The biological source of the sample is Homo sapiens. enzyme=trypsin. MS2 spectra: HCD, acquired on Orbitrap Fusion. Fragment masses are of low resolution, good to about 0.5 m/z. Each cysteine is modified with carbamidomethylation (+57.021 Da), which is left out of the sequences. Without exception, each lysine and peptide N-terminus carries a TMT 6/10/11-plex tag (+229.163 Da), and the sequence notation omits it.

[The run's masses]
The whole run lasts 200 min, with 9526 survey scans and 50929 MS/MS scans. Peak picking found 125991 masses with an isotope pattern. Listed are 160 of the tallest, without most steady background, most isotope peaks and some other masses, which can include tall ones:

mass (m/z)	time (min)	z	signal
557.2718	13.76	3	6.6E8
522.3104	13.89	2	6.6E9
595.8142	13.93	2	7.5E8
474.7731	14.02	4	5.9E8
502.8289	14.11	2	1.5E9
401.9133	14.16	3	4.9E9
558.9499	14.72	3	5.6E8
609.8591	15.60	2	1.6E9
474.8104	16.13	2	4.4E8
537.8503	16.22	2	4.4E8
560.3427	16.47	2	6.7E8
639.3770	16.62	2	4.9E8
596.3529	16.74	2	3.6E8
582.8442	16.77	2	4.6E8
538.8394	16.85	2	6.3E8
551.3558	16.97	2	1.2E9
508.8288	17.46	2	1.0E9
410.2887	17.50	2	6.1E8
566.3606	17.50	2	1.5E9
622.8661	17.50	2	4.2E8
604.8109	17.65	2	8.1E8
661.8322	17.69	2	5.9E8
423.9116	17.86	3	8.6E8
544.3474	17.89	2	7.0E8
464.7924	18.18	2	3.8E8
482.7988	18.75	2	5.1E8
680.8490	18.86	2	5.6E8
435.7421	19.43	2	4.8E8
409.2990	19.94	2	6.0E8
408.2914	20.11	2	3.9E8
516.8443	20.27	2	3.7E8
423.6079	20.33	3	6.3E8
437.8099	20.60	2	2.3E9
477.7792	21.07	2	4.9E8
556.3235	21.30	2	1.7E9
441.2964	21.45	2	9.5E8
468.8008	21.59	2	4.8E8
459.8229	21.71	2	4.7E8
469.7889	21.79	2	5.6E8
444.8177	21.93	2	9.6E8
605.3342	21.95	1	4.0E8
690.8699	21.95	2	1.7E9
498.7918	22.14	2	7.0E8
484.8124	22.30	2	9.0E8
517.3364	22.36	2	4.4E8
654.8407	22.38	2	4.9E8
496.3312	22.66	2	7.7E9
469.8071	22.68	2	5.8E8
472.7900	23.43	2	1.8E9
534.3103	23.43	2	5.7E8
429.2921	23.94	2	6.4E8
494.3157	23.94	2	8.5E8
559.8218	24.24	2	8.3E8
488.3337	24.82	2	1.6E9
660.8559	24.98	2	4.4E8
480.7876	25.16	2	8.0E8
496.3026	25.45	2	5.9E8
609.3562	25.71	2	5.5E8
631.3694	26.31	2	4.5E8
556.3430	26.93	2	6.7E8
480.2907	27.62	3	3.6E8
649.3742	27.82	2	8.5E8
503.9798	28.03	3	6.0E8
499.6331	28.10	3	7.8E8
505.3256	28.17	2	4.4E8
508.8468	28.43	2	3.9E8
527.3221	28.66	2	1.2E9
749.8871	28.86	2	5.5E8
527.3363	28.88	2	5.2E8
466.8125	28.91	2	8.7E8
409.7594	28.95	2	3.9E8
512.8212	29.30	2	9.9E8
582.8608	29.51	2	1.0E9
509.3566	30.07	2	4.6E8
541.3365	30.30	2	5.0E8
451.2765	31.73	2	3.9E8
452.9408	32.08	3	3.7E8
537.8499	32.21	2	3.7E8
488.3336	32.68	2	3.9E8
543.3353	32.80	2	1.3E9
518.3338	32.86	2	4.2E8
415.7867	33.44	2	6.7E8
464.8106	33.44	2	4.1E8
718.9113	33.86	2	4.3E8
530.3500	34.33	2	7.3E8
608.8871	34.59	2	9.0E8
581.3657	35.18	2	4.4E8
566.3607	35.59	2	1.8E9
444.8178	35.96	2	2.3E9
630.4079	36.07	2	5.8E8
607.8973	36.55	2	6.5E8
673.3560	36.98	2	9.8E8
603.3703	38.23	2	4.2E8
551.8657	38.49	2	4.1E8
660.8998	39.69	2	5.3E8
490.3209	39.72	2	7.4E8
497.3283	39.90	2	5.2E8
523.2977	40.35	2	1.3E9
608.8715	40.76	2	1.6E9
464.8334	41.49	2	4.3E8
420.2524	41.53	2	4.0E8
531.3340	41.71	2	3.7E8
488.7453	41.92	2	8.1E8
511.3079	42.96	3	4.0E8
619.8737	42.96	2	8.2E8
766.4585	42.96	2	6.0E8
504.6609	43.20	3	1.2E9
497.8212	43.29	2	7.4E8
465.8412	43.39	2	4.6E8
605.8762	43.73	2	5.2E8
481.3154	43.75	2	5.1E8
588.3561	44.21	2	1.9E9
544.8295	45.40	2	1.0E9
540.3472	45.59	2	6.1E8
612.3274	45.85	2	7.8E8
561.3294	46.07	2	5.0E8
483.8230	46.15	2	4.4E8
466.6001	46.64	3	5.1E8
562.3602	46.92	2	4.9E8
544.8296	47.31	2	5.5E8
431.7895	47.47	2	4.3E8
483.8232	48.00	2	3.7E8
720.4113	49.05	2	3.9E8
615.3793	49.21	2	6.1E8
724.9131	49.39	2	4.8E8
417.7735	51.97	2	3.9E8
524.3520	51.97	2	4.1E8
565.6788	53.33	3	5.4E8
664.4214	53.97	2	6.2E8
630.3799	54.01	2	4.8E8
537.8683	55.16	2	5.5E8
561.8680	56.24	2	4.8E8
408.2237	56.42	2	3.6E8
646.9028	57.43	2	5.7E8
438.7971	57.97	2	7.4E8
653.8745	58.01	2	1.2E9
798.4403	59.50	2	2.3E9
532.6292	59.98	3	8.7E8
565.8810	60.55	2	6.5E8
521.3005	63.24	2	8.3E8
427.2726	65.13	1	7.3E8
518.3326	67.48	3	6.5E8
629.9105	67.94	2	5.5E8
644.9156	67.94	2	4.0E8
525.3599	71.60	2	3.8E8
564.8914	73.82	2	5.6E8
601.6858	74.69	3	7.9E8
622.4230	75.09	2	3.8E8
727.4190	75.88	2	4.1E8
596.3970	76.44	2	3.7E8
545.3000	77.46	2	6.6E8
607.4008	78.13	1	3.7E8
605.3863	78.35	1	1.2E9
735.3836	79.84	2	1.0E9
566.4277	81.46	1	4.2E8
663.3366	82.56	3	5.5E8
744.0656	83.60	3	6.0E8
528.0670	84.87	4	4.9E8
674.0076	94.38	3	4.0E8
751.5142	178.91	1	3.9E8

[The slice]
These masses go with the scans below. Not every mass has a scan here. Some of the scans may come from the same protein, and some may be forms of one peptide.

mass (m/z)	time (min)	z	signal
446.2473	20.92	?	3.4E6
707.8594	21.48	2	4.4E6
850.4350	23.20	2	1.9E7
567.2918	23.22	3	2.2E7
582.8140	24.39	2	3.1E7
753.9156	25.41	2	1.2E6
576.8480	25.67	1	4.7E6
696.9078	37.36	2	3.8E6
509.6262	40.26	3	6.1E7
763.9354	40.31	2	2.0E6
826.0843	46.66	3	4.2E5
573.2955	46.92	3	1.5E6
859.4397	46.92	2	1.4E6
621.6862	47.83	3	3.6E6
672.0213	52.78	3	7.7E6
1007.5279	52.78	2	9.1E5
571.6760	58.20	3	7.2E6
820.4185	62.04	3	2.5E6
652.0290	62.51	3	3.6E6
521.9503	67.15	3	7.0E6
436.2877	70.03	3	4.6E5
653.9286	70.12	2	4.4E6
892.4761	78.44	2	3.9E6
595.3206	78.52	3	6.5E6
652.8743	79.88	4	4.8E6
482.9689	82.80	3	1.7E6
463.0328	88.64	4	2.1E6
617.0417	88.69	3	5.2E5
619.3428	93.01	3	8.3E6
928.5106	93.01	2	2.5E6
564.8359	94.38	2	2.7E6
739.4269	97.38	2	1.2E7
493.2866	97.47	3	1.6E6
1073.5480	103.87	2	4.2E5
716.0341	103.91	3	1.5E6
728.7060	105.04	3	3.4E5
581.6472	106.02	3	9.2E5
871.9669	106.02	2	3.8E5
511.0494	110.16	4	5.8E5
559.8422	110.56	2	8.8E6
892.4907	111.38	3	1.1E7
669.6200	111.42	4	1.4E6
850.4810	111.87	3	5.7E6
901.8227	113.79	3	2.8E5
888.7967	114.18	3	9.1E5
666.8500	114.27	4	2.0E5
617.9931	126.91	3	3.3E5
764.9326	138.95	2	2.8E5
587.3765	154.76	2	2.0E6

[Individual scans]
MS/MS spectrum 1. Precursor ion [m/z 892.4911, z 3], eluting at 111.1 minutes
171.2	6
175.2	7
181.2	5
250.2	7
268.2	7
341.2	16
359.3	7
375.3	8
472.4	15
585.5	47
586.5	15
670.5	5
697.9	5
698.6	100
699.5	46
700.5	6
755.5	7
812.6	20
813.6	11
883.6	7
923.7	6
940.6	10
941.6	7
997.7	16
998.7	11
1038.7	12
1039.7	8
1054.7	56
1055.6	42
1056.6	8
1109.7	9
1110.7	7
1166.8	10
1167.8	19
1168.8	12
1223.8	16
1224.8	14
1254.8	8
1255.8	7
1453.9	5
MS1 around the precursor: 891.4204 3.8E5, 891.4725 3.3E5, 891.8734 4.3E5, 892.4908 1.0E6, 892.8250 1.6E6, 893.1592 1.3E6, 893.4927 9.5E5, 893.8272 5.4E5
Ion assignments:
m/z 175.2: y1
m/z 375.3: y3
m/z 812.6: y8
m/z 883.6: y9
m/z 940.6: y10
m/z 997.7: y11
m/z 1054.7: y12
m/z 1167.8: y13
m/z 1254.8: y14
m/z 359.3: b1
m/z 472.4: b2
m/z 585.5: b3
m/z 1038.7: b7
m/z 1109.7: b8
m/z 1166.8: b9
m/z 1223.8: b10
m/z 670.5: a4
m/z 698.6: y6 or b4
m/z 586.5: b3 iso1
m/z 813.6: y8 iso1
m/z 998.7: y11 iso1
m/z 1039.7: b7 iso1
m/z 1055.6: y12 iso1
m/z 1110.7: b8 iso1
m/z 1168.8: y13 iso1
m/z 1224.8: b10 iso1
m/z 1255.8: y14 iso1
Interpretation: ELLLPQDAGGPTSLGGGAGGPLLAER
Match confidence: 0.99
Other possibilities: -

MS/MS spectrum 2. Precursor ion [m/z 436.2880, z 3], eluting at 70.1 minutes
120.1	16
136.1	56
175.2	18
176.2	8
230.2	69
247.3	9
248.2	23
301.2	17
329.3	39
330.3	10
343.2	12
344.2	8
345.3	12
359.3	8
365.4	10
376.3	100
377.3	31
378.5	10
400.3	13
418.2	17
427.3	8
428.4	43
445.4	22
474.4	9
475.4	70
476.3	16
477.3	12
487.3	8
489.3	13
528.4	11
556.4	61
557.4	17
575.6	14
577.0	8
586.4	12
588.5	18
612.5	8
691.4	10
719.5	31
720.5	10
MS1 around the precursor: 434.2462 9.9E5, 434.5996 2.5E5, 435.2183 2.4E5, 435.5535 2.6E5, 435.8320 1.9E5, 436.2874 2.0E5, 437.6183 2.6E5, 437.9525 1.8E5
Ion assignments:
m/z 376.3: y1
m/z 475.4: y2
m/z 588.5: y3
m/z 329.3: b1
m/z 428.4: b2
m/z 556.4: b3
m/z 719.5: b4
m/z 359.3: y1-NH3
m/z 301.2: a1
m/z 400.3: a2
m/z 528.4: a3
m/z 136.1: imm. Y
m/z 377.3: y1 iso1
m/z 476.3: y2 iso1
m/z 557.4: b3 iso1
m/z 720.5: b4 iso1
Interpretation: VVQYLVK
Match confidence: 0.99
Other possibilities: -

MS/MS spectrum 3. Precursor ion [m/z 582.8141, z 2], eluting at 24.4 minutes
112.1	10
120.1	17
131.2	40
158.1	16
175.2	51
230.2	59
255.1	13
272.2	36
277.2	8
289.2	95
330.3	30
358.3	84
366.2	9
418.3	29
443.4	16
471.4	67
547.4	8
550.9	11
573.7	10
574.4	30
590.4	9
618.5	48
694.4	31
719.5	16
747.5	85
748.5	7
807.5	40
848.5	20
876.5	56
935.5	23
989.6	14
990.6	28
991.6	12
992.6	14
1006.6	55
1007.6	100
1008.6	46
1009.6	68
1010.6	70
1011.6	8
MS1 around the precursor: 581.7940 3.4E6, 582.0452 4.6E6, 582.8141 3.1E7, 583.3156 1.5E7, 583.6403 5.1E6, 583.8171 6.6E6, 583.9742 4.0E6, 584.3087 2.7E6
Ion assignments:
m/z 175.2: y1
m/z 289.2: y2
m/z 418.3: y3
m/z 547.4: y4
m/z 694.4: y5
m/z 807.5: y6
m/z 358.3: b1
m/z 471.4: b2
m/z 618.5: b3
m/z 747.5: b4
m/z 876.5: b5
m/z 990.6: b6
m/z 158.1: y1-NH3
m/z 272.2: y2-NH3
m/z 330.3: a1
m/z 443.4: a2
m/z 590.4: a3
m/z 719.5: a4
m/z 848.5: a5
m/z 573.7: parent-H2O++
m/z 120.1: imm. F
m/z 748.5: b4 iso1
m/z 991.6: b6 iso1
Interpretation: QIFEENR
Match confidence: 0.99
Other possibilities: -

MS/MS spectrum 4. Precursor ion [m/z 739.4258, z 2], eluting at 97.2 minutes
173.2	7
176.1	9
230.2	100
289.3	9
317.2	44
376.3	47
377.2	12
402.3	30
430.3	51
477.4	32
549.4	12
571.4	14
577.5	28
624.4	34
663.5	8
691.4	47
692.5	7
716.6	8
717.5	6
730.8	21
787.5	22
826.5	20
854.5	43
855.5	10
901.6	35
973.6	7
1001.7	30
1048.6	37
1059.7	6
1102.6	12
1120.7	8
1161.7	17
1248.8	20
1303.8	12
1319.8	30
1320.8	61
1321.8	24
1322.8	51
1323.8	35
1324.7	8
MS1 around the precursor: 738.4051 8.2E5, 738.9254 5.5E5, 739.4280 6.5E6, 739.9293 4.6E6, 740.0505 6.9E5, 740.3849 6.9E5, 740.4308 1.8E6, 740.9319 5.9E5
Ion assignments:
m/z 376.3: y1
m/z 477.4: y2
m/z 624.4: y3
m/z 787.5: y4
m/z 901.6: y5
m/z 1048.6: y6
m/z 1161.7: y7
m/z 317.2: b1
m/z 430.3: b2
m/z 577.5: b3
m/z 691.4: b4
m/z 854.5: b5
m/z 1001.7: b6
m/z 1102.6: b7
m/z 289.3: a1
m/z 402.3: a2
m/z 549.4: a3
m/z 663.5: a4
m/z 826.5: a5
m/z 973.6: a6
m/z 730.8: parent-H2O++
m/z 377.2: y1 iso1
m/z 692.5: b4 iso1
m/z 855.5: b5 iso1
Interpretation: SLFNYFTK
Match confidence: 0.99
Other possibilities: -

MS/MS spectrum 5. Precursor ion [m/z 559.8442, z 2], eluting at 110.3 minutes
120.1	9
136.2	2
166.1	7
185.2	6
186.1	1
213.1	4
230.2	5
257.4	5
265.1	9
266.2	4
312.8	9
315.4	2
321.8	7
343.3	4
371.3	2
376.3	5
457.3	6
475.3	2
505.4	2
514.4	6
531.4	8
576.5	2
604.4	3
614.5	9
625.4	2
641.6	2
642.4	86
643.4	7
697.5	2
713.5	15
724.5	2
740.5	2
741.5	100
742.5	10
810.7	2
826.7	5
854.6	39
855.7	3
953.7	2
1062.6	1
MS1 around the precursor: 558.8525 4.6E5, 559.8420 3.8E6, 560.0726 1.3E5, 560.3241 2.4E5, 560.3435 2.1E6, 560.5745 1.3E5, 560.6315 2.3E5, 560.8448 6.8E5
Ion assignments:
m/z 166.1: y1
m/z 265.1: y2
m/z 343.3: b1
m/z 457.3: b2
m/z 514.4: b3
m/z 642.4: b4
m/z 741.5: b5
m/z 854.6: b6
m/z 953.7: b7
m/z 625.4: b4-NH3
m/z 724.5: b5-NH3
m/z 315.4: a1
m/z 614.5: a4
m/z 713.5: a5
m/z 826.7: a6
m/z 120.1: imm. F
m/z 643.4: b4 iso1
m/z 742.5: b5 iso1
m/z 855.7: b6 iso1
Interpretation: LNGQVLVF
Match confidence: 0.99
Other possibilities: -

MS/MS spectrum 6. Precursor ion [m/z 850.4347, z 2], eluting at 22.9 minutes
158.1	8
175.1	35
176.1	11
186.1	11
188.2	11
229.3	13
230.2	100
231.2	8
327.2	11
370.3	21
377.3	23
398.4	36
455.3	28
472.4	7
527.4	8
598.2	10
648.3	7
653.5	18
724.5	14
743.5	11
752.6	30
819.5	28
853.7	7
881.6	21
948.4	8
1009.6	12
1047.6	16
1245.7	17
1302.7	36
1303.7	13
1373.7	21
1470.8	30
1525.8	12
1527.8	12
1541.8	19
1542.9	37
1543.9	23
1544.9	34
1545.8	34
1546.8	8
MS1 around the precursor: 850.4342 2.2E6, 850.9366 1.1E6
Ion assignments:
m/z 175.1: y1
m/z 377.3: y3
m/z 819.5: y7
m/z 948.4: y8
m/z 1047.6: y9
m/z 1245.7: y11
m/z 1302.7: y12
m/z 1373.7: y13
m/z 327.2: b1
m/z 398.4: b2
m/z 455.3: b3
m/z 653.5: b5
m/z 752.6: b6
m/z 881.6: b7
m/z 1009.6: b8
m/z 1525.8: b13
m/z 158.1: y1-NH3
m/z 370.3: a2
m/z 724.5: a6
m/z 853.7: a7
m/z 1303.7: y12 iso1
Interpretation: PAGPTVEQQGEMAR
Match confidence: 0.99
Other possibilities: -

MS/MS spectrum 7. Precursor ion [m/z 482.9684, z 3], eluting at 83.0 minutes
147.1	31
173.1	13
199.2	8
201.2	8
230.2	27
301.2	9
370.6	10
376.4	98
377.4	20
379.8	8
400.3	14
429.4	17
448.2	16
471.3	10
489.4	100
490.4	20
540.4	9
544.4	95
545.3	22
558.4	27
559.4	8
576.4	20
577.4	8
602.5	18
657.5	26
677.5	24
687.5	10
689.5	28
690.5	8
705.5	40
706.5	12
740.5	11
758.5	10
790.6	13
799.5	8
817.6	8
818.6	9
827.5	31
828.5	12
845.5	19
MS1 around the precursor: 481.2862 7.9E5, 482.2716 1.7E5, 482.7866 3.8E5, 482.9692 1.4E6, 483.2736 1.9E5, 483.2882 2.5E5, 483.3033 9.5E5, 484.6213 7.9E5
Ion assignments:
m/z 376.4: y1
m/z 489.4: y2
m/z 602.5: y3
m/z 689.5: y4
m/z 790.6: y5
m/z 301.2: b1
m/z 429.4: b2
m/z 544.4: b3
m/z 657.5: b4
m/z 758.5: b5
m/z 379.8: b5++
m/z 845.5: b6
m/z 740.5: b5-H2O
m/z 827.5: b6-H2O
m/z 817.6: a6
m/z 377.4: y1 iso1
m/z 490.4: y2 iso1
m/z 545.3: b3 iso1
m/z 690.5: y4 iso1
m/z 828.5: b6-H2O iso1
Interpretation: AQDLTSLLK
Match confidence: 0.99
Other possibilities: -

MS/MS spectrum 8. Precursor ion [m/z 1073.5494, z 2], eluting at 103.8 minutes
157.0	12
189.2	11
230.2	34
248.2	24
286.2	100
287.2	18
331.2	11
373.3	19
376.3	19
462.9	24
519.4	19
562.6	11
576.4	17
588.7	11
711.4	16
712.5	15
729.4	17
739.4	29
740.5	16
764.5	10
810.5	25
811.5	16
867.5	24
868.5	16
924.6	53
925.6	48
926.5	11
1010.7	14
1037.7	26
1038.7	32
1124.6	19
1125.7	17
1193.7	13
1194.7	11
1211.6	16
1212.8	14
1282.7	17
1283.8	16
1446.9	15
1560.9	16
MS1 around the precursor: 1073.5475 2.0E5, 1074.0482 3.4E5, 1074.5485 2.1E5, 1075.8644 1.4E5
Ion assignments:
m/z 189.2: y2
m/z 286.2: y3
m/z 373.3: y4
m/z 331.2: b1
m/z 519.4: b3
m/z 576.4: b4
m/z 739.4: b5
m/z 810.5: b6
m/z 867.5: b7
m/z 924.6: b8
m/z 1037.7: b9
m/z 1124.6: b10
m/z 1211.6: b11
m/z 1282.7: b12
m/z 1193.7: b11-H2O
m/z 711.4: a5
m/z 740.5: b5 iso1
m/z 811.5: b6 iso1
m/z 868.5: b7 iso1
m/z 1194.7: b11-H2O iso1
m/z 1212.8: b11 iso1
m/z 1283.8: b12 iso1
Interpretation: TTSGYAGGLSSAYGGLTSPGL
Match confidence: 0.99
Other possibilities: -

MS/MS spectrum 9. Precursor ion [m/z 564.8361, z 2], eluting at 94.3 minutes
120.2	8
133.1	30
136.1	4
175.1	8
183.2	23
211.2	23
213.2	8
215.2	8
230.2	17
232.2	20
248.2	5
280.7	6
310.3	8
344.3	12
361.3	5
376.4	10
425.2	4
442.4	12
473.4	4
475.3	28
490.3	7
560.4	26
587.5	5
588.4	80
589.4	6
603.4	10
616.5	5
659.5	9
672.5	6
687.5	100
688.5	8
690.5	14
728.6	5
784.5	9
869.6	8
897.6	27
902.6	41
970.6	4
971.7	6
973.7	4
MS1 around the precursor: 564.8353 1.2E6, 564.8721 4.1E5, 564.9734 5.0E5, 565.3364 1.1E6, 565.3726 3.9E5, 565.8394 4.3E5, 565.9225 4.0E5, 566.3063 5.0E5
Ion assignments:
m/z 133.1: y1
m/z 232.2: y2
m/z 442.4: y4
m/z 361.3: b1
m/z 475.3: b2
m/z 588.4: b3
m/z 687.5: b4
m/z 784.5: b5
m/z 897.6: b6
m/z 215.2: y2-NH3
m/z 425.2: y4-NH3
m/z 560.4: a3
m/z 869.6: a6
m/z 589.4: b3 iso1
m/z 688.5: b4 iso1
Interpretation: MNIVPIVN
Match confidence: 0.99
Other possibilities: -

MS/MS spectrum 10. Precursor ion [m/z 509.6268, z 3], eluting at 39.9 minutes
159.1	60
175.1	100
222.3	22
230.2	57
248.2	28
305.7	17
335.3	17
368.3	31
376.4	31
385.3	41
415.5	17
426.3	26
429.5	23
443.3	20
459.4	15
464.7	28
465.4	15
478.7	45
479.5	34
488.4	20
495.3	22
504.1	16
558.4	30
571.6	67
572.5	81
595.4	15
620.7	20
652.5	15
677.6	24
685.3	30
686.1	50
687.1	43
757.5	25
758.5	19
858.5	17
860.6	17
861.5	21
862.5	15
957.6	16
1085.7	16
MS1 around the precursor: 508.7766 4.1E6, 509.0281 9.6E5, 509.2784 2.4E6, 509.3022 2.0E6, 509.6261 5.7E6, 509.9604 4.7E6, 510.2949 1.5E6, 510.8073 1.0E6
Ion assignments:
m/z 175.1: y1
m/z 385.3: y3
m/z 757.5: y6
m/z 858.5: y7
m/z 443.3: b2
m/z 222.3: b2++
m/z 335.3: b4++
m/z 429.5: b6++
m/z 478.7: b7++
m/z 426.3: b2-NH3
m/z 571.6: b8++ or y4
m/z 620.7: b9++ or y10++
m/z 504.1: parent-H2O+++
m/z 159.1: imm. W
Interpretation: GRPETSVWPLR
Match confidence: 0.99
Other possibilities: -

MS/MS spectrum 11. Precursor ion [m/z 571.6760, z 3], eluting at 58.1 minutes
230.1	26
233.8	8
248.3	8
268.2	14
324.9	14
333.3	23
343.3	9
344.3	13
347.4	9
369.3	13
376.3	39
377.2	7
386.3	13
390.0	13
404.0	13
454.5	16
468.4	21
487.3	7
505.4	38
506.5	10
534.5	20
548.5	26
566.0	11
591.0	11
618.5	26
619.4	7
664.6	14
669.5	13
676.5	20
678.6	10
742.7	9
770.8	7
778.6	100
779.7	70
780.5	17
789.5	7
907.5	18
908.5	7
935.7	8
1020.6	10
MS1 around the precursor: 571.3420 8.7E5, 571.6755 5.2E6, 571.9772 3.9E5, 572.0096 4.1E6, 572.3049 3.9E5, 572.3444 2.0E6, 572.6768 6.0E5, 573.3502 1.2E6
Ion assignments:
m/z 376.3: y1
m/z 505.4: y2
m/z 618.5: y3
m/z 778.6: y4
m/z 390.0: y4++
m/z 907.5: y5
m/z 454.5: y5++
m/z 1020.6: y6
m/z 664.6: y9++
m/z 386.3: b1
m/z 347.4: b4++
m/z 404.0: b5++
m/z 935.7: b6
m/z 468.4: b6++
m/z 548.5: b7++
m/z 669.5: b9++
m/z 487.3: y2-H2O
m/z 676.5: b4-NH3
m/z 789.5: b5-NH3
m/z 566.0: parent-H2O+++
m/z 377.2: y1 iso1
m/z 506.5: y2 iso1
m/z 619.4: y3 iso1
m/z 908.5: y5 iso1
Interpretation: RPPILECLEK
Match confidence: 0.99
Other possibilities: -

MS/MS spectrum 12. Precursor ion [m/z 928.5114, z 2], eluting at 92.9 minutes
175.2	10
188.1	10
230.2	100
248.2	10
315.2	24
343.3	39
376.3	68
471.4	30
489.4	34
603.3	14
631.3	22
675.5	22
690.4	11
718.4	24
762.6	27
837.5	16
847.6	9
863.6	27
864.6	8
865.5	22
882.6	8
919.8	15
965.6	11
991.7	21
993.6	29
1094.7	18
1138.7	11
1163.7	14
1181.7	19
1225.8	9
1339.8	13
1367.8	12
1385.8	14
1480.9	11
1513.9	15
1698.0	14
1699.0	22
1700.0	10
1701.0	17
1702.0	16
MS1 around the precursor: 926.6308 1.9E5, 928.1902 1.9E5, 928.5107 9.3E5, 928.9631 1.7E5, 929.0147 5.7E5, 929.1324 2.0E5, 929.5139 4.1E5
Ion assignments:
m/z 376.3: y1
m/z 489.4: y2
m/z 675.5: y3
m/z 762.6: y4
m/z 863.6: y5
m/z 991.7: y6
m/z 1138.7: y7
m/z 1225.8: y8
m/z 1385.8: y9
m/z 1513.9: y10
m/z 343.3: b1
m/z 471.4: b2
m/z 631.3: b3
m/z 718.4: b4
m/z 865.5: b5
m/z 993.6: b6
m/z 1094.7: b7
m/z 1181.7: b8
m/z 1480.9: b10
m/z 847.6: b5-H2O
m/z 1163.7: b8-H2O
m/z 315.2: a1
m/z 603.3: a3
m/z 690.4: a4
m/z 837.5: a5
m/z 965.6: a6
m/z 1339.8: a9
m/z 1367.8: b9 or y9-H2O
m/z 919.8: parent-H2O++
m/z 864.6: y5 iso1
Interpretation: LQCSFQTSWLK
Match confidence: 0.99
Other possibilities: -

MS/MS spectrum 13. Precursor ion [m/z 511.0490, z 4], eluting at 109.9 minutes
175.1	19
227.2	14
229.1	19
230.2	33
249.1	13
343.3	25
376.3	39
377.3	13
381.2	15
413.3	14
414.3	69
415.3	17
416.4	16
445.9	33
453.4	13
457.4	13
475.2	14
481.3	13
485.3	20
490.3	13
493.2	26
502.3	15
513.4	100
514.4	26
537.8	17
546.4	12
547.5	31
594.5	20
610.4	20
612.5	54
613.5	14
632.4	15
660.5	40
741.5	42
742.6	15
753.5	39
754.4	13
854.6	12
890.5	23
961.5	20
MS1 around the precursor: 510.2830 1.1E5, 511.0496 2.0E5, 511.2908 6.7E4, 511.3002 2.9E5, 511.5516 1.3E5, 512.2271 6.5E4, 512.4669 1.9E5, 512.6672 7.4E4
Ion assignments:
m/z 175.1: y1
m/z 413.3: y3
m/z 753.5: y7
m/z 890.5: y8
m/z 445.9: y8++
m/z 961.5: y9
m/z 481.3: y9++
m/z 343.3: b1
m/z 414.3: b2
m/z 513.4: b3
m/z 612.5: b4
m/z 741.5: b5
m/z 854.6: b6
m/z 485.3: a3
m/z 594.5: y11++ or b4-H2O
m/z 415.3: b2 iso1
m/z 514.4: b3 iso1
m/z 613.5: b4 iso1
m/z 742.6: b5 iso1
m/z 754.4: y7 iso1
Interpretation: LAVVELLLAHGADPTHR
Match confidence: 0.99
Other possibilities: -

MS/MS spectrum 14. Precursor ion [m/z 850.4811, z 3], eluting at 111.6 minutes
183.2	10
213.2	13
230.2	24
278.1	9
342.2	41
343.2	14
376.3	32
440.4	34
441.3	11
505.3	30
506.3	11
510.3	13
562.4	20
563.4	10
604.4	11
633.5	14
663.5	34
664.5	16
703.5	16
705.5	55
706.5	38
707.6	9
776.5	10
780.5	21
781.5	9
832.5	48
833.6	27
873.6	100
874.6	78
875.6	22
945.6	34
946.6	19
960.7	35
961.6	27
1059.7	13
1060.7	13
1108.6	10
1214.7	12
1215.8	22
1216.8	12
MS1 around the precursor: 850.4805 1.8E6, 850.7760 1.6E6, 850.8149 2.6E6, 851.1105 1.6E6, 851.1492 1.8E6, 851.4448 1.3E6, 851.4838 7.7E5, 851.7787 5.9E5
Ion assignments:
m/z 376.3: y1
m/z 505.3: y2
m/z 562.4: y3
m/z 663.5: y4
m/z 776.5: y5
m/z 960.7: y7
m/z 1059.7: y8
m/z 440.4: b2
m/z 705.5: b5
m/z 1214.7: b10
m/z 873.6: y6 or b7
m/z 441.3: b2 iso1
m/z 506.3: y2 iso1
m/z 563.4: y3 iso1
m/z 664.5: y4 iso1
m/z 961.6: y7 iso1
Interpretation: PLPPAPAPDEYLVSPITGEK
Match confidence: 0.99
Other possibilities: -

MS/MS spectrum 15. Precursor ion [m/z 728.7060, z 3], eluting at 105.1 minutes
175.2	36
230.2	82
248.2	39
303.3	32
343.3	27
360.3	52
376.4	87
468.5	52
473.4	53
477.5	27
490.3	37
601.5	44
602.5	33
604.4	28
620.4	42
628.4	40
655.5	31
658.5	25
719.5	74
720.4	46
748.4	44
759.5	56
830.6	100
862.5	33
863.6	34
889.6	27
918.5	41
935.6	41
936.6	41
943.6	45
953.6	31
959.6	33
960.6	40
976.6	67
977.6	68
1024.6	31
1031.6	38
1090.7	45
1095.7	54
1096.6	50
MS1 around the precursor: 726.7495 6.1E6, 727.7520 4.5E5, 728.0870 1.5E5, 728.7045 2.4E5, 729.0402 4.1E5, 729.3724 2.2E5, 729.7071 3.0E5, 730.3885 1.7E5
Ion assignments:
m/z 175.2: y1
m/z 303.3: y2
m/z 473.4: y4
m/z 601.5: y5
m/z 748.4: y6
m/z 862.5: y7
m/z 976.6: y8
m/z 343.3: b1
m/z 490.3: b2
m/z 604.4: b3
m/z 719.5: b4
m/z 953.6: b6
m/z 477.5: b6++
m/z 1024.6: b7
m/z 1095.7: b8
m/z 935.6: b6-H2O
Interpretation: LM[+15.9949]NDFSAALNNFQAVQR
Match confidence: 0.99
Other possibilities: -

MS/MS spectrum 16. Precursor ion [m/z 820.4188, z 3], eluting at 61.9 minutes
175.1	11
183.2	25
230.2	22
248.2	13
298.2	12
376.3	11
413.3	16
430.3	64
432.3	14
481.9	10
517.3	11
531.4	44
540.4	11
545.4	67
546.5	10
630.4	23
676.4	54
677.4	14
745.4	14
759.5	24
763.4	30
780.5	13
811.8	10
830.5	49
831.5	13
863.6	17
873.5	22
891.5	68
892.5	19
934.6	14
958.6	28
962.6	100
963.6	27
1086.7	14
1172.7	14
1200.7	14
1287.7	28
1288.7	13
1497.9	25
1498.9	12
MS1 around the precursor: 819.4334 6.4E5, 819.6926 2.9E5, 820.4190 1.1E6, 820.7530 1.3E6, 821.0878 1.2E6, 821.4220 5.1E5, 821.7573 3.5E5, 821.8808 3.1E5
Ion assignments:
m/z 175.1: y1
m/z 430.3: y4
m/z 531.4: y5
m/z 630.4: y6
m/z 759.5: y7
m/z 830.5: y8
m/z 958.6: y9
m/z 1086.7: y10
m/z 1200.7: y11
m/z 1287.7: y12
m/z 1497.9: y14
m/z 432.3: b2
m/z 545.4: b3
m/z 676.4: b4
m/z 763.4: b5
m/z 891.5: b6
m/z 962.6: b7
m/z 481.9: b7++
m/z 1172.7: b9
m/z 413.3: y4-NH3
m/z 745.4: b5-H2O
m/z 873.5: b6-H2O
m/z 517.3: a3
m/z 863.6: a6
m/z 934.6: a7
m/z 546.5: b3 iso1
m/z 677.4: b4 iso1
m/z 831.5: y8 iso1
m/z 963.6: b7 iso1
m/z 1288.7: y12 iso1
m/z 1498.9: y14 iso1
Interpretation: DSLMSQAPISNQQAEVTPTGR
Match confidence: 0.99
Other possibilities: -

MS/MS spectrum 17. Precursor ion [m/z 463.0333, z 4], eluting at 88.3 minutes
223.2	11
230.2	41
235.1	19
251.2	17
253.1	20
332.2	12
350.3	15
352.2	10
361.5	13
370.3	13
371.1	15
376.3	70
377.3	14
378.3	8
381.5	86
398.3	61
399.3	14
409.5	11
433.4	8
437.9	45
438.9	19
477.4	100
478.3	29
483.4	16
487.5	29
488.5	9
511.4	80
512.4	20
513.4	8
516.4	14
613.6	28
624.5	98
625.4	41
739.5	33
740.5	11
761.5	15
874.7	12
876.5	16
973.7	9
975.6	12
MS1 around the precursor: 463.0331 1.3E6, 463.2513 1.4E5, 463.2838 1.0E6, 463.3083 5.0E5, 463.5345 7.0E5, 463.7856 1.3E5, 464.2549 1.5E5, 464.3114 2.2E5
Ion assignments:
m/z 376.3: y1
m/z 477.4: y2
m/z 739.5: y4
m/z 876.5: y5
m/z 975.6: y6
m/z 398.3: b2
m/z 511.4: b3
m/z 761.5: b5
m/z 381.5: b5++
m/z 874.7: b6
m/z 437.9: b6++
m/z 973.7: b7
m/z 487.5: b7++
m/z 371.1: b8+++
m/z 483.4: a3
m/z 370.3: a2 or y4++
m/z 409.5: y8+++ or b9+++
m/z 613.6: y8++ or b9++
m/z 624.5: y3 or b4
m/z 377.3: y1 iso1
m/z 399.3: b2 iso1
m/z 478.3: y2 iso1
m/z 512.4: b3 iso1
m/z 740.5: y4 iso1
Interpretation: PALLHLVHDFTK
Match confidence: 0.99
Other possibilities: -

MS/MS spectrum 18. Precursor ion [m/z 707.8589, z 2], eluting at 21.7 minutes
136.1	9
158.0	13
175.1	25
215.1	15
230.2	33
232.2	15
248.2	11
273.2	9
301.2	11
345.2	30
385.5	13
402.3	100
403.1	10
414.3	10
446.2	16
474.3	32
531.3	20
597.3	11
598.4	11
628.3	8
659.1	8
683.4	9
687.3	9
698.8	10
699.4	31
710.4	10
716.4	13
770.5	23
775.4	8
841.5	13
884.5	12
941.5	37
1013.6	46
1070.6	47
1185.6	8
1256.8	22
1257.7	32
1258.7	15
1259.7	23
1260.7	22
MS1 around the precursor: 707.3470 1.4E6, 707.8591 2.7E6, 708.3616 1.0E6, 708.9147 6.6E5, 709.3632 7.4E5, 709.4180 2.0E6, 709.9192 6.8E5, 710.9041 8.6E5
Ion assignments:
m/z 175.1: y1
m/z 232.2: y2
m/z 402.3: y4
m/z 716.4: y8
m/z 884.5: y10
m/z 941.5: y11
m/z 1070.6: y12
m/z 474.3: b2
m/z 531.3: b3
m/z 628.3: b4
m/z 770.5: b6
m/z 841.5: b7
m/z 1013.6: b9
m/z 215.1: y2-NH3
m/z 446.2: a2
m/z 345.2: y3 or b1
m/z 698.8: parent-H2O++
m/z 403.1: y4 iso1
Interpretation: DEGPAAAGDGLGR
Match confidence: 0.99
Other possibilities: -

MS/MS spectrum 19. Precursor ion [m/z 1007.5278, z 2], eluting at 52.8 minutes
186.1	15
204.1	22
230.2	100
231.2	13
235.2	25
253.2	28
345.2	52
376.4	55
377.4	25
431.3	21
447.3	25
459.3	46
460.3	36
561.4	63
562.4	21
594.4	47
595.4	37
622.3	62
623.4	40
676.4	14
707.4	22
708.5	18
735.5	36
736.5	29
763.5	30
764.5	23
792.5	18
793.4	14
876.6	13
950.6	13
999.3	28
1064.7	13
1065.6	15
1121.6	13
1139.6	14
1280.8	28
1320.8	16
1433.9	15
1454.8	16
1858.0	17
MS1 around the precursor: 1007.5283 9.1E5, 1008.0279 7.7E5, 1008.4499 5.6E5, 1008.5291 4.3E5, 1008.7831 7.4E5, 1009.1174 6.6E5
Ion assignments:
m/z 376.4: y1
m/z 447.3: y2
m/z 561.4: y3
m/z 676.4: y4
m/z 763.5: y5
m/z 876.6: y6
m/z 1064.7: y8
m/z 345.2: b1
m/z 459.3: b2
m/z 622.3: b3
m/z 735.5: b4
m/z 792.5: b5
m/z 950.6: b7
m/z 1121.6: b9-NH3
m/z 1320.8: b11-H2O
m/z 431.3: a2
m/z 594.4: a3
m/z 707.4: a4
m/z 562.4: y3 iso1
Interpretation: DNYLGGTSTISDNAK
Match confidence: 0.99
Other possibilities: -

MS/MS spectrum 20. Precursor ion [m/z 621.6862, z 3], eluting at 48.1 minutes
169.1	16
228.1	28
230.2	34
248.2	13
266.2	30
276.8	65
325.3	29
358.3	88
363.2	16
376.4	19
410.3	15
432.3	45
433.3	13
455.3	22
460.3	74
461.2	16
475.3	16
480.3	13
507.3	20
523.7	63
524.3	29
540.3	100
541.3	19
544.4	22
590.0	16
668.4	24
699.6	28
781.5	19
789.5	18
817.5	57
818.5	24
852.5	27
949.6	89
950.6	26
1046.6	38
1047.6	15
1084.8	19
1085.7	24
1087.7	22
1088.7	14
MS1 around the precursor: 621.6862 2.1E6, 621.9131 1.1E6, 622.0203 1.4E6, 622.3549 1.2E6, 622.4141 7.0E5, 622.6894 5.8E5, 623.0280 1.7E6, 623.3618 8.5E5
Ion assignments:
m/z 540.3: y5
m/z 668.4: y6
m/z 781.5: y7
m/z 852.5: y8
m/z 949.6: y9
m/z 475.3: y9++
m/z 1046.6: y10
m/z 523.7: y10++
m/z 358.3: b1
m/z 455.3: b2
m/z 228.1: b2++
m/z 276.8: b3++
m/z 325.3: b4++
m/z 817.5: b6
m/z 789.5: a6
m/z 541.3: y5 iso1
m/z 818.5: b6 iso1
m/z 950.6: y9 iso1
m/z 1047.6: y10 iso1
Interpretation: QPPPPAPPALQPPNGR
Match confidence: 0.99
Other possibilities: -

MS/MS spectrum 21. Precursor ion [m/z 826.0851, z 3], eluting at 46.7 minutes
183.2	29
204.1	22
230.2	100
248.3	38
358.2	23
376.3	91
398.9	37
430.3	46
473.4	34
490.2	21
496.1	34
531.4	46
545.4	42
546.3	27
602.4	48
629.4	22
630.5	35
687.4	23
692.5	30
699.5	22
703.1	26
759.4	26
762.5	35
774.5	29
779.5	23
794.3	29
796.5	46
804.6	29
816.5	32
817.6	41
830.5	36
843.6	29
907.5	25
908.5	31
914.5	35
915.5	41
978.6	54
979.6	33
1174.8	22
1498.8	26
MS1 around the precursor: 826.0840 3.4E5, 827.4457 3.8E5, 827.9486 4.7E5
Ion assignments:
m/z 430.3: y4
m/z 531.4: y5
m/z 630.5: y6
m/z 759.4: y7
m/z 830.5: y8
m/z 545.4: b3
m/z 692.5: b4
m/z 779.5: b5
m/z 907.5: b6
m/z 978.6: b7
m/z 629.4: b10-H2O++
m/z 914.5: b15-H2O++
m/z 979.6: b7 iso1
Interpretation: DSLM[+15.9949]SQAPISNQQAEVTPTGR at M+1
Match confidence: 0.99
Other possibilities: -

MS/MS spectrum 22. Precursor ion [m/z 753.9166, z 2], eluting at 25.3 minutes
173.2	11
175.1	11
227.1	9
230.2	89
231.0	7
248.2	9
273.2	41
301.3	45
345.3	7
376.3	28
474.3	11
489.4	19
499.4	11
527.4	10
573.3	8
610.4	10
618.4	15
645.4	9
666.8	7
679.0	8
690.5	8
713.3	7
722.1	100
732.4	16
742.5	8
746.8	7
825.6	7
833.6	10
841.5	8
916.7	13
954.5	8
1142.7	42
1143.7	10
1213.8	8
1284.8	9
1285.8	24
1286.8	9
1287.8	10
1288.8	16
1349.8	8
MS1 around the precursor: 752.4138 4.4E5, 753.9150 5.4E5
Ion assignments:
m/z 376.3: y1
m/z 489.4: y2
m/z 618.4: y3
m/z 732.4: y4
m/z 833.6: y5
m/z 301.3: b1
m/z 527.4: b3
m/z 273.2: a1
m/z 499.4: a3
Interpretation: APEM[+15.9949]TNELK
Match confidence: 0.99
Other possibilities: -

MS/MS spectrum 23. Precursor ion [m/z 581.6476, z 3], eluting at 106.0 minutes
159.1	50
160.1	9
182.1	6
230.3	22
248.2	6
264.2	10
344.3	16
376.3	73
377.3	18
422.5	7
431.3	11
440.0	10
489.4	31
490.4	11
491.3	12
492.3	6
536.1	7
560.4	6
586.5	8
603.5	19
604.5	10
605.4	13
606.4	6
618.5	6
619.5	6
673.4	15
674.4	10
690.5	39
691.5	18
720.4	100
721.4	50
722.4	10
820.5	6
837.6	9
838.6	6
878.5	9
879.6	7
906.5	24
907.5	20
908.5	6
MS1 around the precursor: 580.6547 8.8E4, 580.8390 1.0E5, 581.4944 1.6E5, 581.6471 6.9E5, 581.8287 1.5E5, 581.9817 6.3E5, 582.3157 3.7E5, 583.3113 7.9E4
Ion assignments:
m/z 376.3: y1
m/z 489.4: y2
m/z 603.5: y3
m/z 690.5: y4
m/z 837.6: y5
m/z 344.3: b1
m/z 491.3: b2
m/z 605.4: b3
m/z 720.4: b4
m/z 906.5: b5
m/z 586.5: y3-NH3
m/z 673.4: y4-NH3
m/z 820.5: y5-NH3
m/z 159.1: imm. W
m/z 377.3: y1 iso1
m/z 490.4: y2 iso1
m/z 606.4: b3 iso1
m/z 691.5: y4 iso1
m/z 721.4: b4 iso1
m/z 838.6: y5 iso1
Interpretation: NFNDWFSNIK
Match confidence: 0.99
Other possibilities: -

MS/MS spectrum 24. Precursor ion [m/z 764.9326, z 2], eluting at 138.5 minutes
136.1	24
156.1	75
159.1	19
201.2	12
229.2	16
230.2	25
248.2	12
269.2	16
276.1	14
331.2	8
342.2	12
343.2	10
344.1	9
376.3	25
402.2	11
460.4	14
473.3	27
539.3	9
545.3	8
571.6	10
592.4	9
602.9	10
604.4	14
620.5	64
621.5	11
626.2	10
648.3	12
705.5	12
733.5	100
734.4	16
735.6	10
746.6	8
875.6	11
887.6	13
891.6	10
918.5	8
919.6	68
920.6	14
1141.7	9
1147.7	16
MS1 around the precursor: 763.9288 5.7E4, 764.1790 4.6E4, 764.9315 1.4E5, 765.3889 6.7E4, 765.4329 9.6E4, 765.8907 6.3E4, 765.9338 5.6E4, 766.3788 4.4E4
Ion assignments:
m/z 156.1: y1
m/z 269.2: y2
m/z 331.2: b1
m/z 402.2: b2
m/z 473.3: b3
m/z 620.5: b4
m/z 733.5: b5
m/z 919.6: b6
m/z 1147.7: b8
m/z 592.4: a4
m/z 705.5: a5
m/z 159.1: imm. W
m/z 621.5: b4 iso1
m/z 734.4: b5 iso1
m/z 920.6: b6 iso1
Interpretation: TAAFIWPMLIH
Match confidence: 0.99
Other possibilities: -

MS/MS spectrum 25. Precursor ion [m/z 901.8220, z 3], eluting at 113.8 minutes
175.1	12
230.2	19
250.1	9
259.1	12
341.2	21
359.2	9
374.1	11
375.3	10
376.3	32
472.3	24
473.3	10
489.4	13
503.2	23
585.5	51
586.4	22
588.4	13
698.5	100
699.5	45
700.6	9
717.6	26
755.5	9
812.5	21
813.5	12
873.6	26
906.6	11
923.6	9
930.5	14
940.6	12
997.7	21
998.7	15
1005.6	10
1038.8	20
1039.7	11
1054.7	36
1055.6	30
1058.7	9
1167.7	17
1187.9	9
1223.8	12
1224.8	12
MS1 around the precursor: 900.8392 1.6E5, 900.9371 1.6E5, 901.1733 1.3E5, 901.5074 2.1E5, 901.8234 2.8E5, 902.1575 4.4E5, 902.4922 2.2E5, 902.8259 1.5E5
Against scan 1, the neutral mass is about 27.99 Da heavier. Shared peaks include scan 1's b10, y1, y3, y8, y10, y11, y12 and y13.
Ion assignments:
m/z 175.1: y1
m/z 375.3: y3
m/z 755.5: y7
m/z 812.5: y8
m/z 940.6: y10
m/z 997.7: y11
m/z 1054.7: y12
m/z 1167.7: y13
m/z 359.2: b1
m/z 472.3: b2
m/z 585.5: b3
m/z 923.6: b6
m/z 1038.8: b7
m/z 1223.8: b10
m/z 906.6: b6-NH3
m/z 873.6: b16-H2O++
m/z 698.5: y6 or b4
m/z 473.3: b2 iso1
m/z 586.4: b3 iso1
m/z 813.5: y8 iso1
m/z 998.7: y11 iso1
m/z 1039.7: b7 iso1
m/z 1224.8: b10 iso1
Interpretation: ELLLPQDAGGPTS[+27.9949]LGGGAGGPLLAER
Match confidence: 0.60
Other possibilities: ELLLPQDAGGPT[+27.9949]SLGGGAGGPLLAER, probability 0.25
These differ only in where the modification sits.

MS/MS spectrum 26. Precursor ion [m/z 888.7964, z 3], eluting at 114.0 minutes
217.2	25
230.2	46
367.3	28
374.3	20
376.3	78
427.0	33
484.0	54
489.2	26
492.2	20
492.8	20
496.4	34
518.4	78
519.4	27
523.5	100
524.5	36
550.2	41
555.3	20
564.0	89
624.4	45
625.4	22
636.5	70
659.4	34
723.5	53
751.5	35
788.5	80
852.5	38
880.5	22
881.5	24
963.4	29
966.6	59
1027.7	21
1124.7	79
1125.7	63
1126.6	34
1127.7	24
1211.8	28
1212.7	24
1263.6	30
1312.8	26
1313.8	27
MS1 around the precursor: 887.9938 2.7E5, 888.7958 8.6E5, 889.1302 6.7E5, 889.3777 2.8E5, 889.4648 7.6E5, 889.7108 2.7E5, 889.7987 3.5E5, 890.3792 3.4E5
Ion assignments:
m/z 376.3: y1
m/z 523.5: y2
m/z 636.5: y3
m/z 751.5: y4
m/z 880.5: y5
m/z 1027.7: y6
m/z 1124.7: y7
m/z 1211.8: y8
m/z 1312.8: y9
m/z 367.3: b1
m/z 496.4: b2
m/z 624.4: b3
m/z 723.5: b4
m/z 852.5: b5
m/z 427.0: b5++
m/z 966.6: b6
m/z 484.0: b6++
m/z 564.0: b7++
m/z 524.5: y2 iso1
m/z 625.4: b3 iso1
m/z 1125.7: y7 iso1
m/z 1212.7: y8 iso1
m/z 1313.8: y9 iso1
Interpretation: HEQVENCLLTSPFEDIFK
Match confidence: 0.99
Other possibilities: -

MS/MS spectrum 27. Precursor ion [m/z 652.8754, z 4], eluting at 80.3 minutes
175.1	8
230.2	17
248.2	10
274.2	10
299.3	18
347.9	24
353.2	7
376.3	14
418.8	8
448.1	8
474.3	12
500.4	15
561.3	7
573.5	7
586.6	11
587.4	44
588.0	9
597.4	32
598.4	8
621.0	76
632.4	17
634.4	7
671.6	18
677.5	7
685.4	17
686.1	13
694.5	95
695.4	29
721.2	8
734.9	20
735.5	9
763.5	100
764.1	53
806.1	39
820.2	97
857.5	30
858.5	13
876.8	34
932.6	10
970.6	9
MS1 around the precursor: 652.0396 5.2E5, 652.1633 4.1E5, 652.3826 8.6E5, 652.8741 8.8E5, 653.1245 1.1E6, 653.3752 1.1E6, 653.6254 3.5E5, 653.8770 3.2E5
Ion assignments:
m/z 175.1: y1
m/z 274.2: y2
m/z 500.4: y4
m/z 597.4: y5
m/z 299.3: y5++
m/z 694.5: y6
m/z 347.9: y6++
m/z 857.5: y7
m/z 970.6: y8
m/z 474.3: b2
m/z 561.3: b3
m/z 632.4: b4
m/z 587.4: b7++
m/z 685.4: b9++
m/z 734.9: b10++
m/z 763.5: b11++
m/z 820.2: b12++
m/z 876.8: b13++
m/z 598.4: y5 iso1
m/z 695.4: y6 iso1
m/z 858.5: y7 iso1
Interpretation: EDSAPSKPVVGIIYPPPEVR
Match confidence: 0.99
Other possibilities: -

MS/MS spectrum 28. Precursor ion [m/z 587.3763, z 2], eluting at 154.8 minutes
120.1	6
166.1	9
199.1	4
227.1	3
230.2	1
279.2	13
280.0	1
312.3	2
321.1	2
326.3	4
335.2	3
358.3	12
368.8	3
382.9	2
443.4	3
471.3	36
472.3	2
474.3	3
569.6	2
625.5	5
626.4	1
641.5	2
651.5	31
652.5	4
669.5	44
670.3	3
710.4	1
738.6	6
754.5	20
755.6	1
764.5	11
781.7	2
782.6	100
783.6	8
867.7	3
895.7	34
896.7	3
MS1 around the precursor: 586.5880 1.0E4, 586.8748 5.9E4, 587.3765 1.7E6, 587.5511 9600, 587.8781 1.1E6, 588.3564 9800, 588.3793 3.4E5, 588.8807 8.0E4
Ion assignments:
m/z 166.1: y1
m/z 279.2: y2
m/z 358.3: b1
m/z 471.3: b2
m/z 669.5: b4
m/z 782.6: b5
m/z 895.7: b6
m/z 651.5: b4-H2O
m/z 764.5: b5-H2O
m/z 443.4: a2
m/z 641.5: a4
m/z 754.5: a5
m/z 867.7: a6
m/z 120.1: imm. F
m/z 472.3: b2 iso1
m/z 670.3: b4 iso1
m/z 783.6: b5 iso1
m/z 896.7: b6 iso1
Interpretation: QLPTLILF
Match confidence: 0.99
Other possibilities: -

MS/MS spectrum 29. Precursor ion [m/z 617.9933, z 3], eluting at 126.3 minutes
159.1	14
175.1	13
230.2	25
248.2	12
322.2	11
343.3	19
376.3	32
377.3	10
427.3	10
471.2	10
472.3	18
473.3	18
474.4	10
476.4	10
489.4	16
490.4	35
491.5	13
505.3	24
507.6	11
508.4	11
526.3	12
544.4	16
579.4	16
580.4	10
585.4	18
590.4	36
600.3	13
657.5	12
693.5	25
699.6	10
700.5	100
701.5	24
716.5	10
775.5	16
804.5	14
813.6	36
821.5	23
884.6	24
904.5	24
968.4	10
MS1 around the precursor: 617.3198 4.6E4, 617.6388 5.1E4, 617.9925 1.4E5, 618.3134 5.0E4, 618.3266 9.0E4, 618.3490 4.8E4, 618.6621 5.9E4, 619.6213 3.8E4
Ion assignments:
m/z 175.1: y1
m/z 322.2: y2
m/z 508.4: y3
m/z 579.4: y4
m/z 693.5: y5
m/z 821.5: y6
m/z 968.4: y7
m/z 472.3: b2
m/z 585.4: b3
m/z 700.5: b4
m/z 813.6: b5
m/z 884.6: b6
m/z 490.4: y3-H2O
m/z 804.5: y6-NH3
m/z 159.1: imm. W
m/z 491.5: y3-H2O iso1
m/z 701.5: b4 iso1
Interpretation: ELLDLAM[+15.9949]QNAWFR
Match confidence: 0.98
Other possibilities: -

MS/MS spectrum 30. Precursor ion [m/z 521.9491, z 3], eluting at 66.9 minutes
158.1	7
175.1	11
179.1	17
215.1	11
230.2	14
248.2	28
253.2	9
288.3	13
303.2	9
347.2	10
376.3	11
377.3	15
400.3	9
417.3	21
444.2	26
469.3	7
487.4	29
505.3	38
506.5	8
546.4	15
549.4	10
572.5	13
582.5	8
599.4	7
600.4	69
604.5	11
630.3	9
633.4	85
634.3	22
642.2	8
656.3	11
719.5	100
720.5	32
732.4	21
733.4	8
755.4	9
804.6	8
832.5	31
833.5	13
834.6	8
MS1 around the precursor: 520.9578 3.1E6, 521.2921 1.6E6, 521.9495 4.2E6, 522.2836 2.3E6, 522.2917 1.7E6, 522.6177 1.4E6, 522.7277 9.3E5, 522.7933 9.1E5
Ion assignments:
m/z 175.1: y1
m/z 303.2: y3
m/z 417.3: y4
m/z 546.4: y5
m/z 633.4: y6
m/z 732.4: y7
m/z 377.3: b1
m/z 505.3: b2
m/z 604.5: b3
m/z 719.5: b4
m/z 832.5: b5
m/z 158.1: y1-NH3
m/z 215.1: y2-NH3
m/z 487.4: b2-H2O
m/z 804.6: a5
m/z 506.5: b2 iso1
m/z 634.3: y6 iso1
m/z 720.5: b4 iso1
m/z 733.4: y7 iso1
m/z 833.5: b5 iso1
Interpretation: FQVDLVSENAGR
Match confidence: 0.99
Other possibilities: -

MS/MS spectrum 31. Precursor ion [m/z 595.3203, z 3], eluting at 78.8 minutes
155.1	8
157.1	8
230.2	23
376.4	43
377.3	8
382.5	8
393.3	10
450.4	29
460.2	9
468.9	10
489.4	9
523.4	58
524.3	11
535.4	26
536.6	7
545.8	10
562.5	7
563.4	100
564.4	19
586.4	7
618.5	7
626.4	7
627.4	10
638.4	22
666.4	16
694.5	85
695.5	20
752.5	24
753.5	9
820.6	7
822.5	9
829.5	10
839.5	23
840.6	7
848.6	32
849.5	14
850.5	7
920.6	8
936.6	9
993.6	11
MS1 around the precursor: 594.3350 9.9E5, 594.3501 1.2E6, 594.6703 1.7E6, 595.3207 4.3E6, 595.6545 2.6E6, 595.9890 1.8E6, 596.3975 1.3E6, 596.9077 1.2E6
Ion assignments:
m/z 376.4: y1
m/z 523.4: y2
m/z 638.4: y3
m/z 752.5: y4
m/z 839.5: y5
m/z 936.6: y6
m/z 468.9: y6++
m/z 993.6: y7
m/z 545.8: y8++
m/z 393.3: b1
m/z 450.4: b2
m/z 563.4: b3
m/z 694.5: b4
m/z 848.6: b6
m/z 822.5: y5-NH3
m/z 535.4: a3
m/z 666.4: a4
m/z 820.6: a6
m/z 377.3: y1 iso1
m/z 524.3: y2 iso1
m/z 564.4: b3 iso1
m/z 695.5: b4 iso1
m/z 753.5: y4 iso1
m/z 840.6: y5 iso1
m/z 849.5: b6 iso1
Interpretation: YGLMPGPSNDFK
Match confidence: 0.99
Other possibilities: -

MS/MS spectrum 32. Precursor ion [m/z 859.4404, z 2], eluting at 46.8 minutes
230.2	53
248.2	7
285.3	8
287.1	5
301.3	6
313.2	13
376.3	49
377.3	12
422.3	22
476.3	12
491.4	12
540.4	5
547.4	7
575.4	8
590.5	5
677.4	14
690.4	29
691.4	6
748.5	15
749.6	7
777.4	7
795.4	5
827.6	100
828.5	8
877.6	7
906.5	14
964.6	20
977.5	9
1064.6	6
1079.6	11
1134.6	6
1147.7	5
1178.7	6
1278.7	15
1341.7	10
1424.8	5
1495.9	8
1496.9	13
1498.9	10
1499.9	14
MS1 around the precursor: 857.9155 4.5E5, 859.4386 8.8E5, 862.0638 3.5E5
Ion assignments:
m/z 376.3: y1
m/z 491.4: y2
m/z 590.5: y3
m/z 677.4: y4
m/z 748.5: y5
m/z 877.6: y6
m/z 964.6: y7
m/z 1079.6: y8
m/z 1178.7: y9
m/z 1341.7: y10
m/z 377.3: b1
m/z 749.6: y5 iso1
Interpretation: M[+15.9949]YVDSEASVDK
Match confidence: 0.99
Other possibilities: -

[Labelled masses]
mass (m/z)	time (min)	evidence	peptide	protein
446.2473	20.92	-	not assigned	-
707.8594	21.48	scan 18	DEGPAAAGDGLGR	SLC12A2
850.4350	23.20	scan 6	PAGPTVEQQGEMAR	ALDH18A1
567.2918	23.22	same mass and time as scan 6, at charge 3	PAGPTVEQQGEMAR	ALDH18A1
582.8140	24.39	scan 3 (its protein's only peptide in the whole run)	QIFEENR	TMEM208 (rests on one peptide)
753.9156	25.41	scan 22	APEM[+15.9949]TNELK	DNTTIP2
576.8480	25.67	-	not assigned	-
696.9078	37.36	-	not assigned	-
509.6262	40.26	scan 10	GRPETSVWPLR	ZBTB10
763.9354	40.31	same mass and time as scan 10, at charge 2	GRPETSVWPLR	ZBTB10
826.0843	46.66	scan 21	DSLM[+15.9949]SQAPISNQQAEVTPTGR at M+1	PDE4DIP
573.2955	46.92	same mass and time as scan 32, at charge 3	M[+15.9949]YVDSEASVDK	ALDH18A1
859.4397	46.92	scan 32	M[+15.9949]YVDSEASVDK	ALDH18A1
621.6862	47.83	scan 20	QPPPPAPPALQPPNGR	ZBTB10
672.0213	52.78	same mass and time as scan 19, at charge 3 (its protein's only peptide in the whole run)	DNYLGGTSTISDNAK	AR (rests on one peptide)
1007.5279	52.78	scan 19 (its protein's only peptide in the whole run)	DNYLGGTSTISDNAK	AR (rests on one peptide)
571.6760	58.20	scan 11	RPPILECLEK	RSF1
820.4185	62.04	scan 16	DSLMSQAPISNQQAEVTPTGR	PDE4DIP
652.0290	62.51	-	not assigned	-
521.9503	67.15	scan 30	FQVDLVSENAGR	SLC12A2
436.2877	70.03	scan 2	VVQYLVK	ANKHD1
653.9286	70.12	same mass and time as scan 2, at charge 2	VVQYLVK	ANKHD1
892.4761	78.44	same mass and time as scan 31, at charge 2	YGLMPGPSNDFK	ZBTB10
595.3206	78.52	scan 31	YGLMPGPSNDFK	ZBTB10
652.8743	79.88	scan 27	EDSAPSKPVVGIIYPPPEVR	SF3A1
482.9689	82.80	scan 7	AQDLTSLLK	SYNE2
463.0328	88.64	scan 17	PALLHLVHDFTK	SLC12A2
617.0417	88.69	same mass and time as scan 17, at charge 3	PALLHLVHDFTK	SLC12A2
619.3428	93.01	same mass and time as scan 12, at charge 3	LQCSFQTSWLK	ZBTB10
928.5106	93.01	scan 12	LQCSFQTSWLK	ZBTB10
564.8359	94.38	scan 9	MNIVPIVN	ALDH18A1
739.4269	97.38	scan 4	SLFNYFTK	SF3A1
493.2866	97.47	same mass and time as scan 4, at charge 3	SLFNYFTK	SF3A1
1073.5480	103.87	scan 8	TTSGYAGGLSSAYGGLTSPGL	KRT8 (or a close relative)
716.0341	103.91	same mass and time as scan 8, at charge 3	TTSGYAGGLSSAYGGLTSPGL	KRT8 (or a close relative)
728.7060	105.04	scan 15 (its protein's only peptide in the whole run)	LM[+15.9949]NDFSAALNNFQAVQR	STX12 (rests on one peptide)
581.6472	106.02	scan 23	NFNDWFSNIK	SYNE2
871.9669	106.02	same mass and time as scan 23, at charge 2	NFNDWFSNIK	SYNE2
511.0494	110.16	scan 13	LAVVELLLAHGADPTHR	ANKHD1 (or a close relative)
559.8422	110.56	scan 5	LNGQVLVF	SF3A1
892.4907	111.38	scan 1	ELLLPQDAGGPTSLGGGAGGPLLAER	ZBTB10
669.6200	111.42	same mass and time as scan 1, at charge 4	ELLLPQDAGGPTSLGGGAGGPLLAER	ZBTB10
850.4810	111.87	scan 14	PLPPAPAPDEYLVSPITGEK	SF3A1
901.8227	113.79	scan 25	ELLLPQDAGGPTS[+27.9949]LGGGAGGPLLAER (site uncertain)	ZBTB10
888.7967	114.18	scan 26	HEQVENCLLTSPFEDIFK	POLA2
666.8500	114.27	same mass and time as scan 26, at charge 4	HEQVENCLLTSPFEDIFK	POLA2
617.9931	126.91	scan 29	ELLDLAM[+15.9949]QNAWFR	DDX42
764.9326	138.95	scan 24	TAAFIWPMLIH	DDX42
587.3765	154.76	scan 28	QLPTLILF	TMX2

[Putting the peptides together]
- Scans 1, 10, 12, 20, 25 and 31: 5 peptides of Zinc finger and BTB domain-containing protein 10 (ZBTB10, Q96DT7). These scans cover residues 46-61, 93-118, 141-151, 246-256 and 661-672 of its 871 residues.
- Scans 2 and 13: 2 peptides of Ankyrin repeat and KH domain-containing protein 1 (ANKHD1, Q8IWZ3). These scans cover residues 648-664 and 1373-1379 of its 2542 residues. 1 of the peptides could also come from a close relative.
- Scans 4, 5, 14 and 27: 4 peptides of Splicing factor 3A subunit 1 (SF3A1, Q15459). These scans cover residues 31-50, 203-210, 400-419 and 722-729 of its 793 residues.
- Scans 6, 9 and 32: 3 peptides of Delta-1-pyrroline-5-carboxylate synthase (ALDH18A1, P54886). These scans cover residues 213-220, 358-371 and 586-596 of its 795 residues.
- Scans 7 and 23: 2 peptides of Nesprin-2 (SYNE2, Q8WXH0). These scans cover residues 1846-1855 and 2192-2200 of its 6885 residues.
- Scans 17, 18 and 30: 3 peptides of Solute carrier family 12 member 2 (SLC12A2, P55011). These scans cover residues 58-70, 81-92 and 802-813 of its 1212 residues.
- Scans 24 and 29: 2 peptides of ATP-dependent RNA helicase DDX42 (DDX42, Q86XP3). These scans cover residues 304-314 and 627-639 of its 938 residues.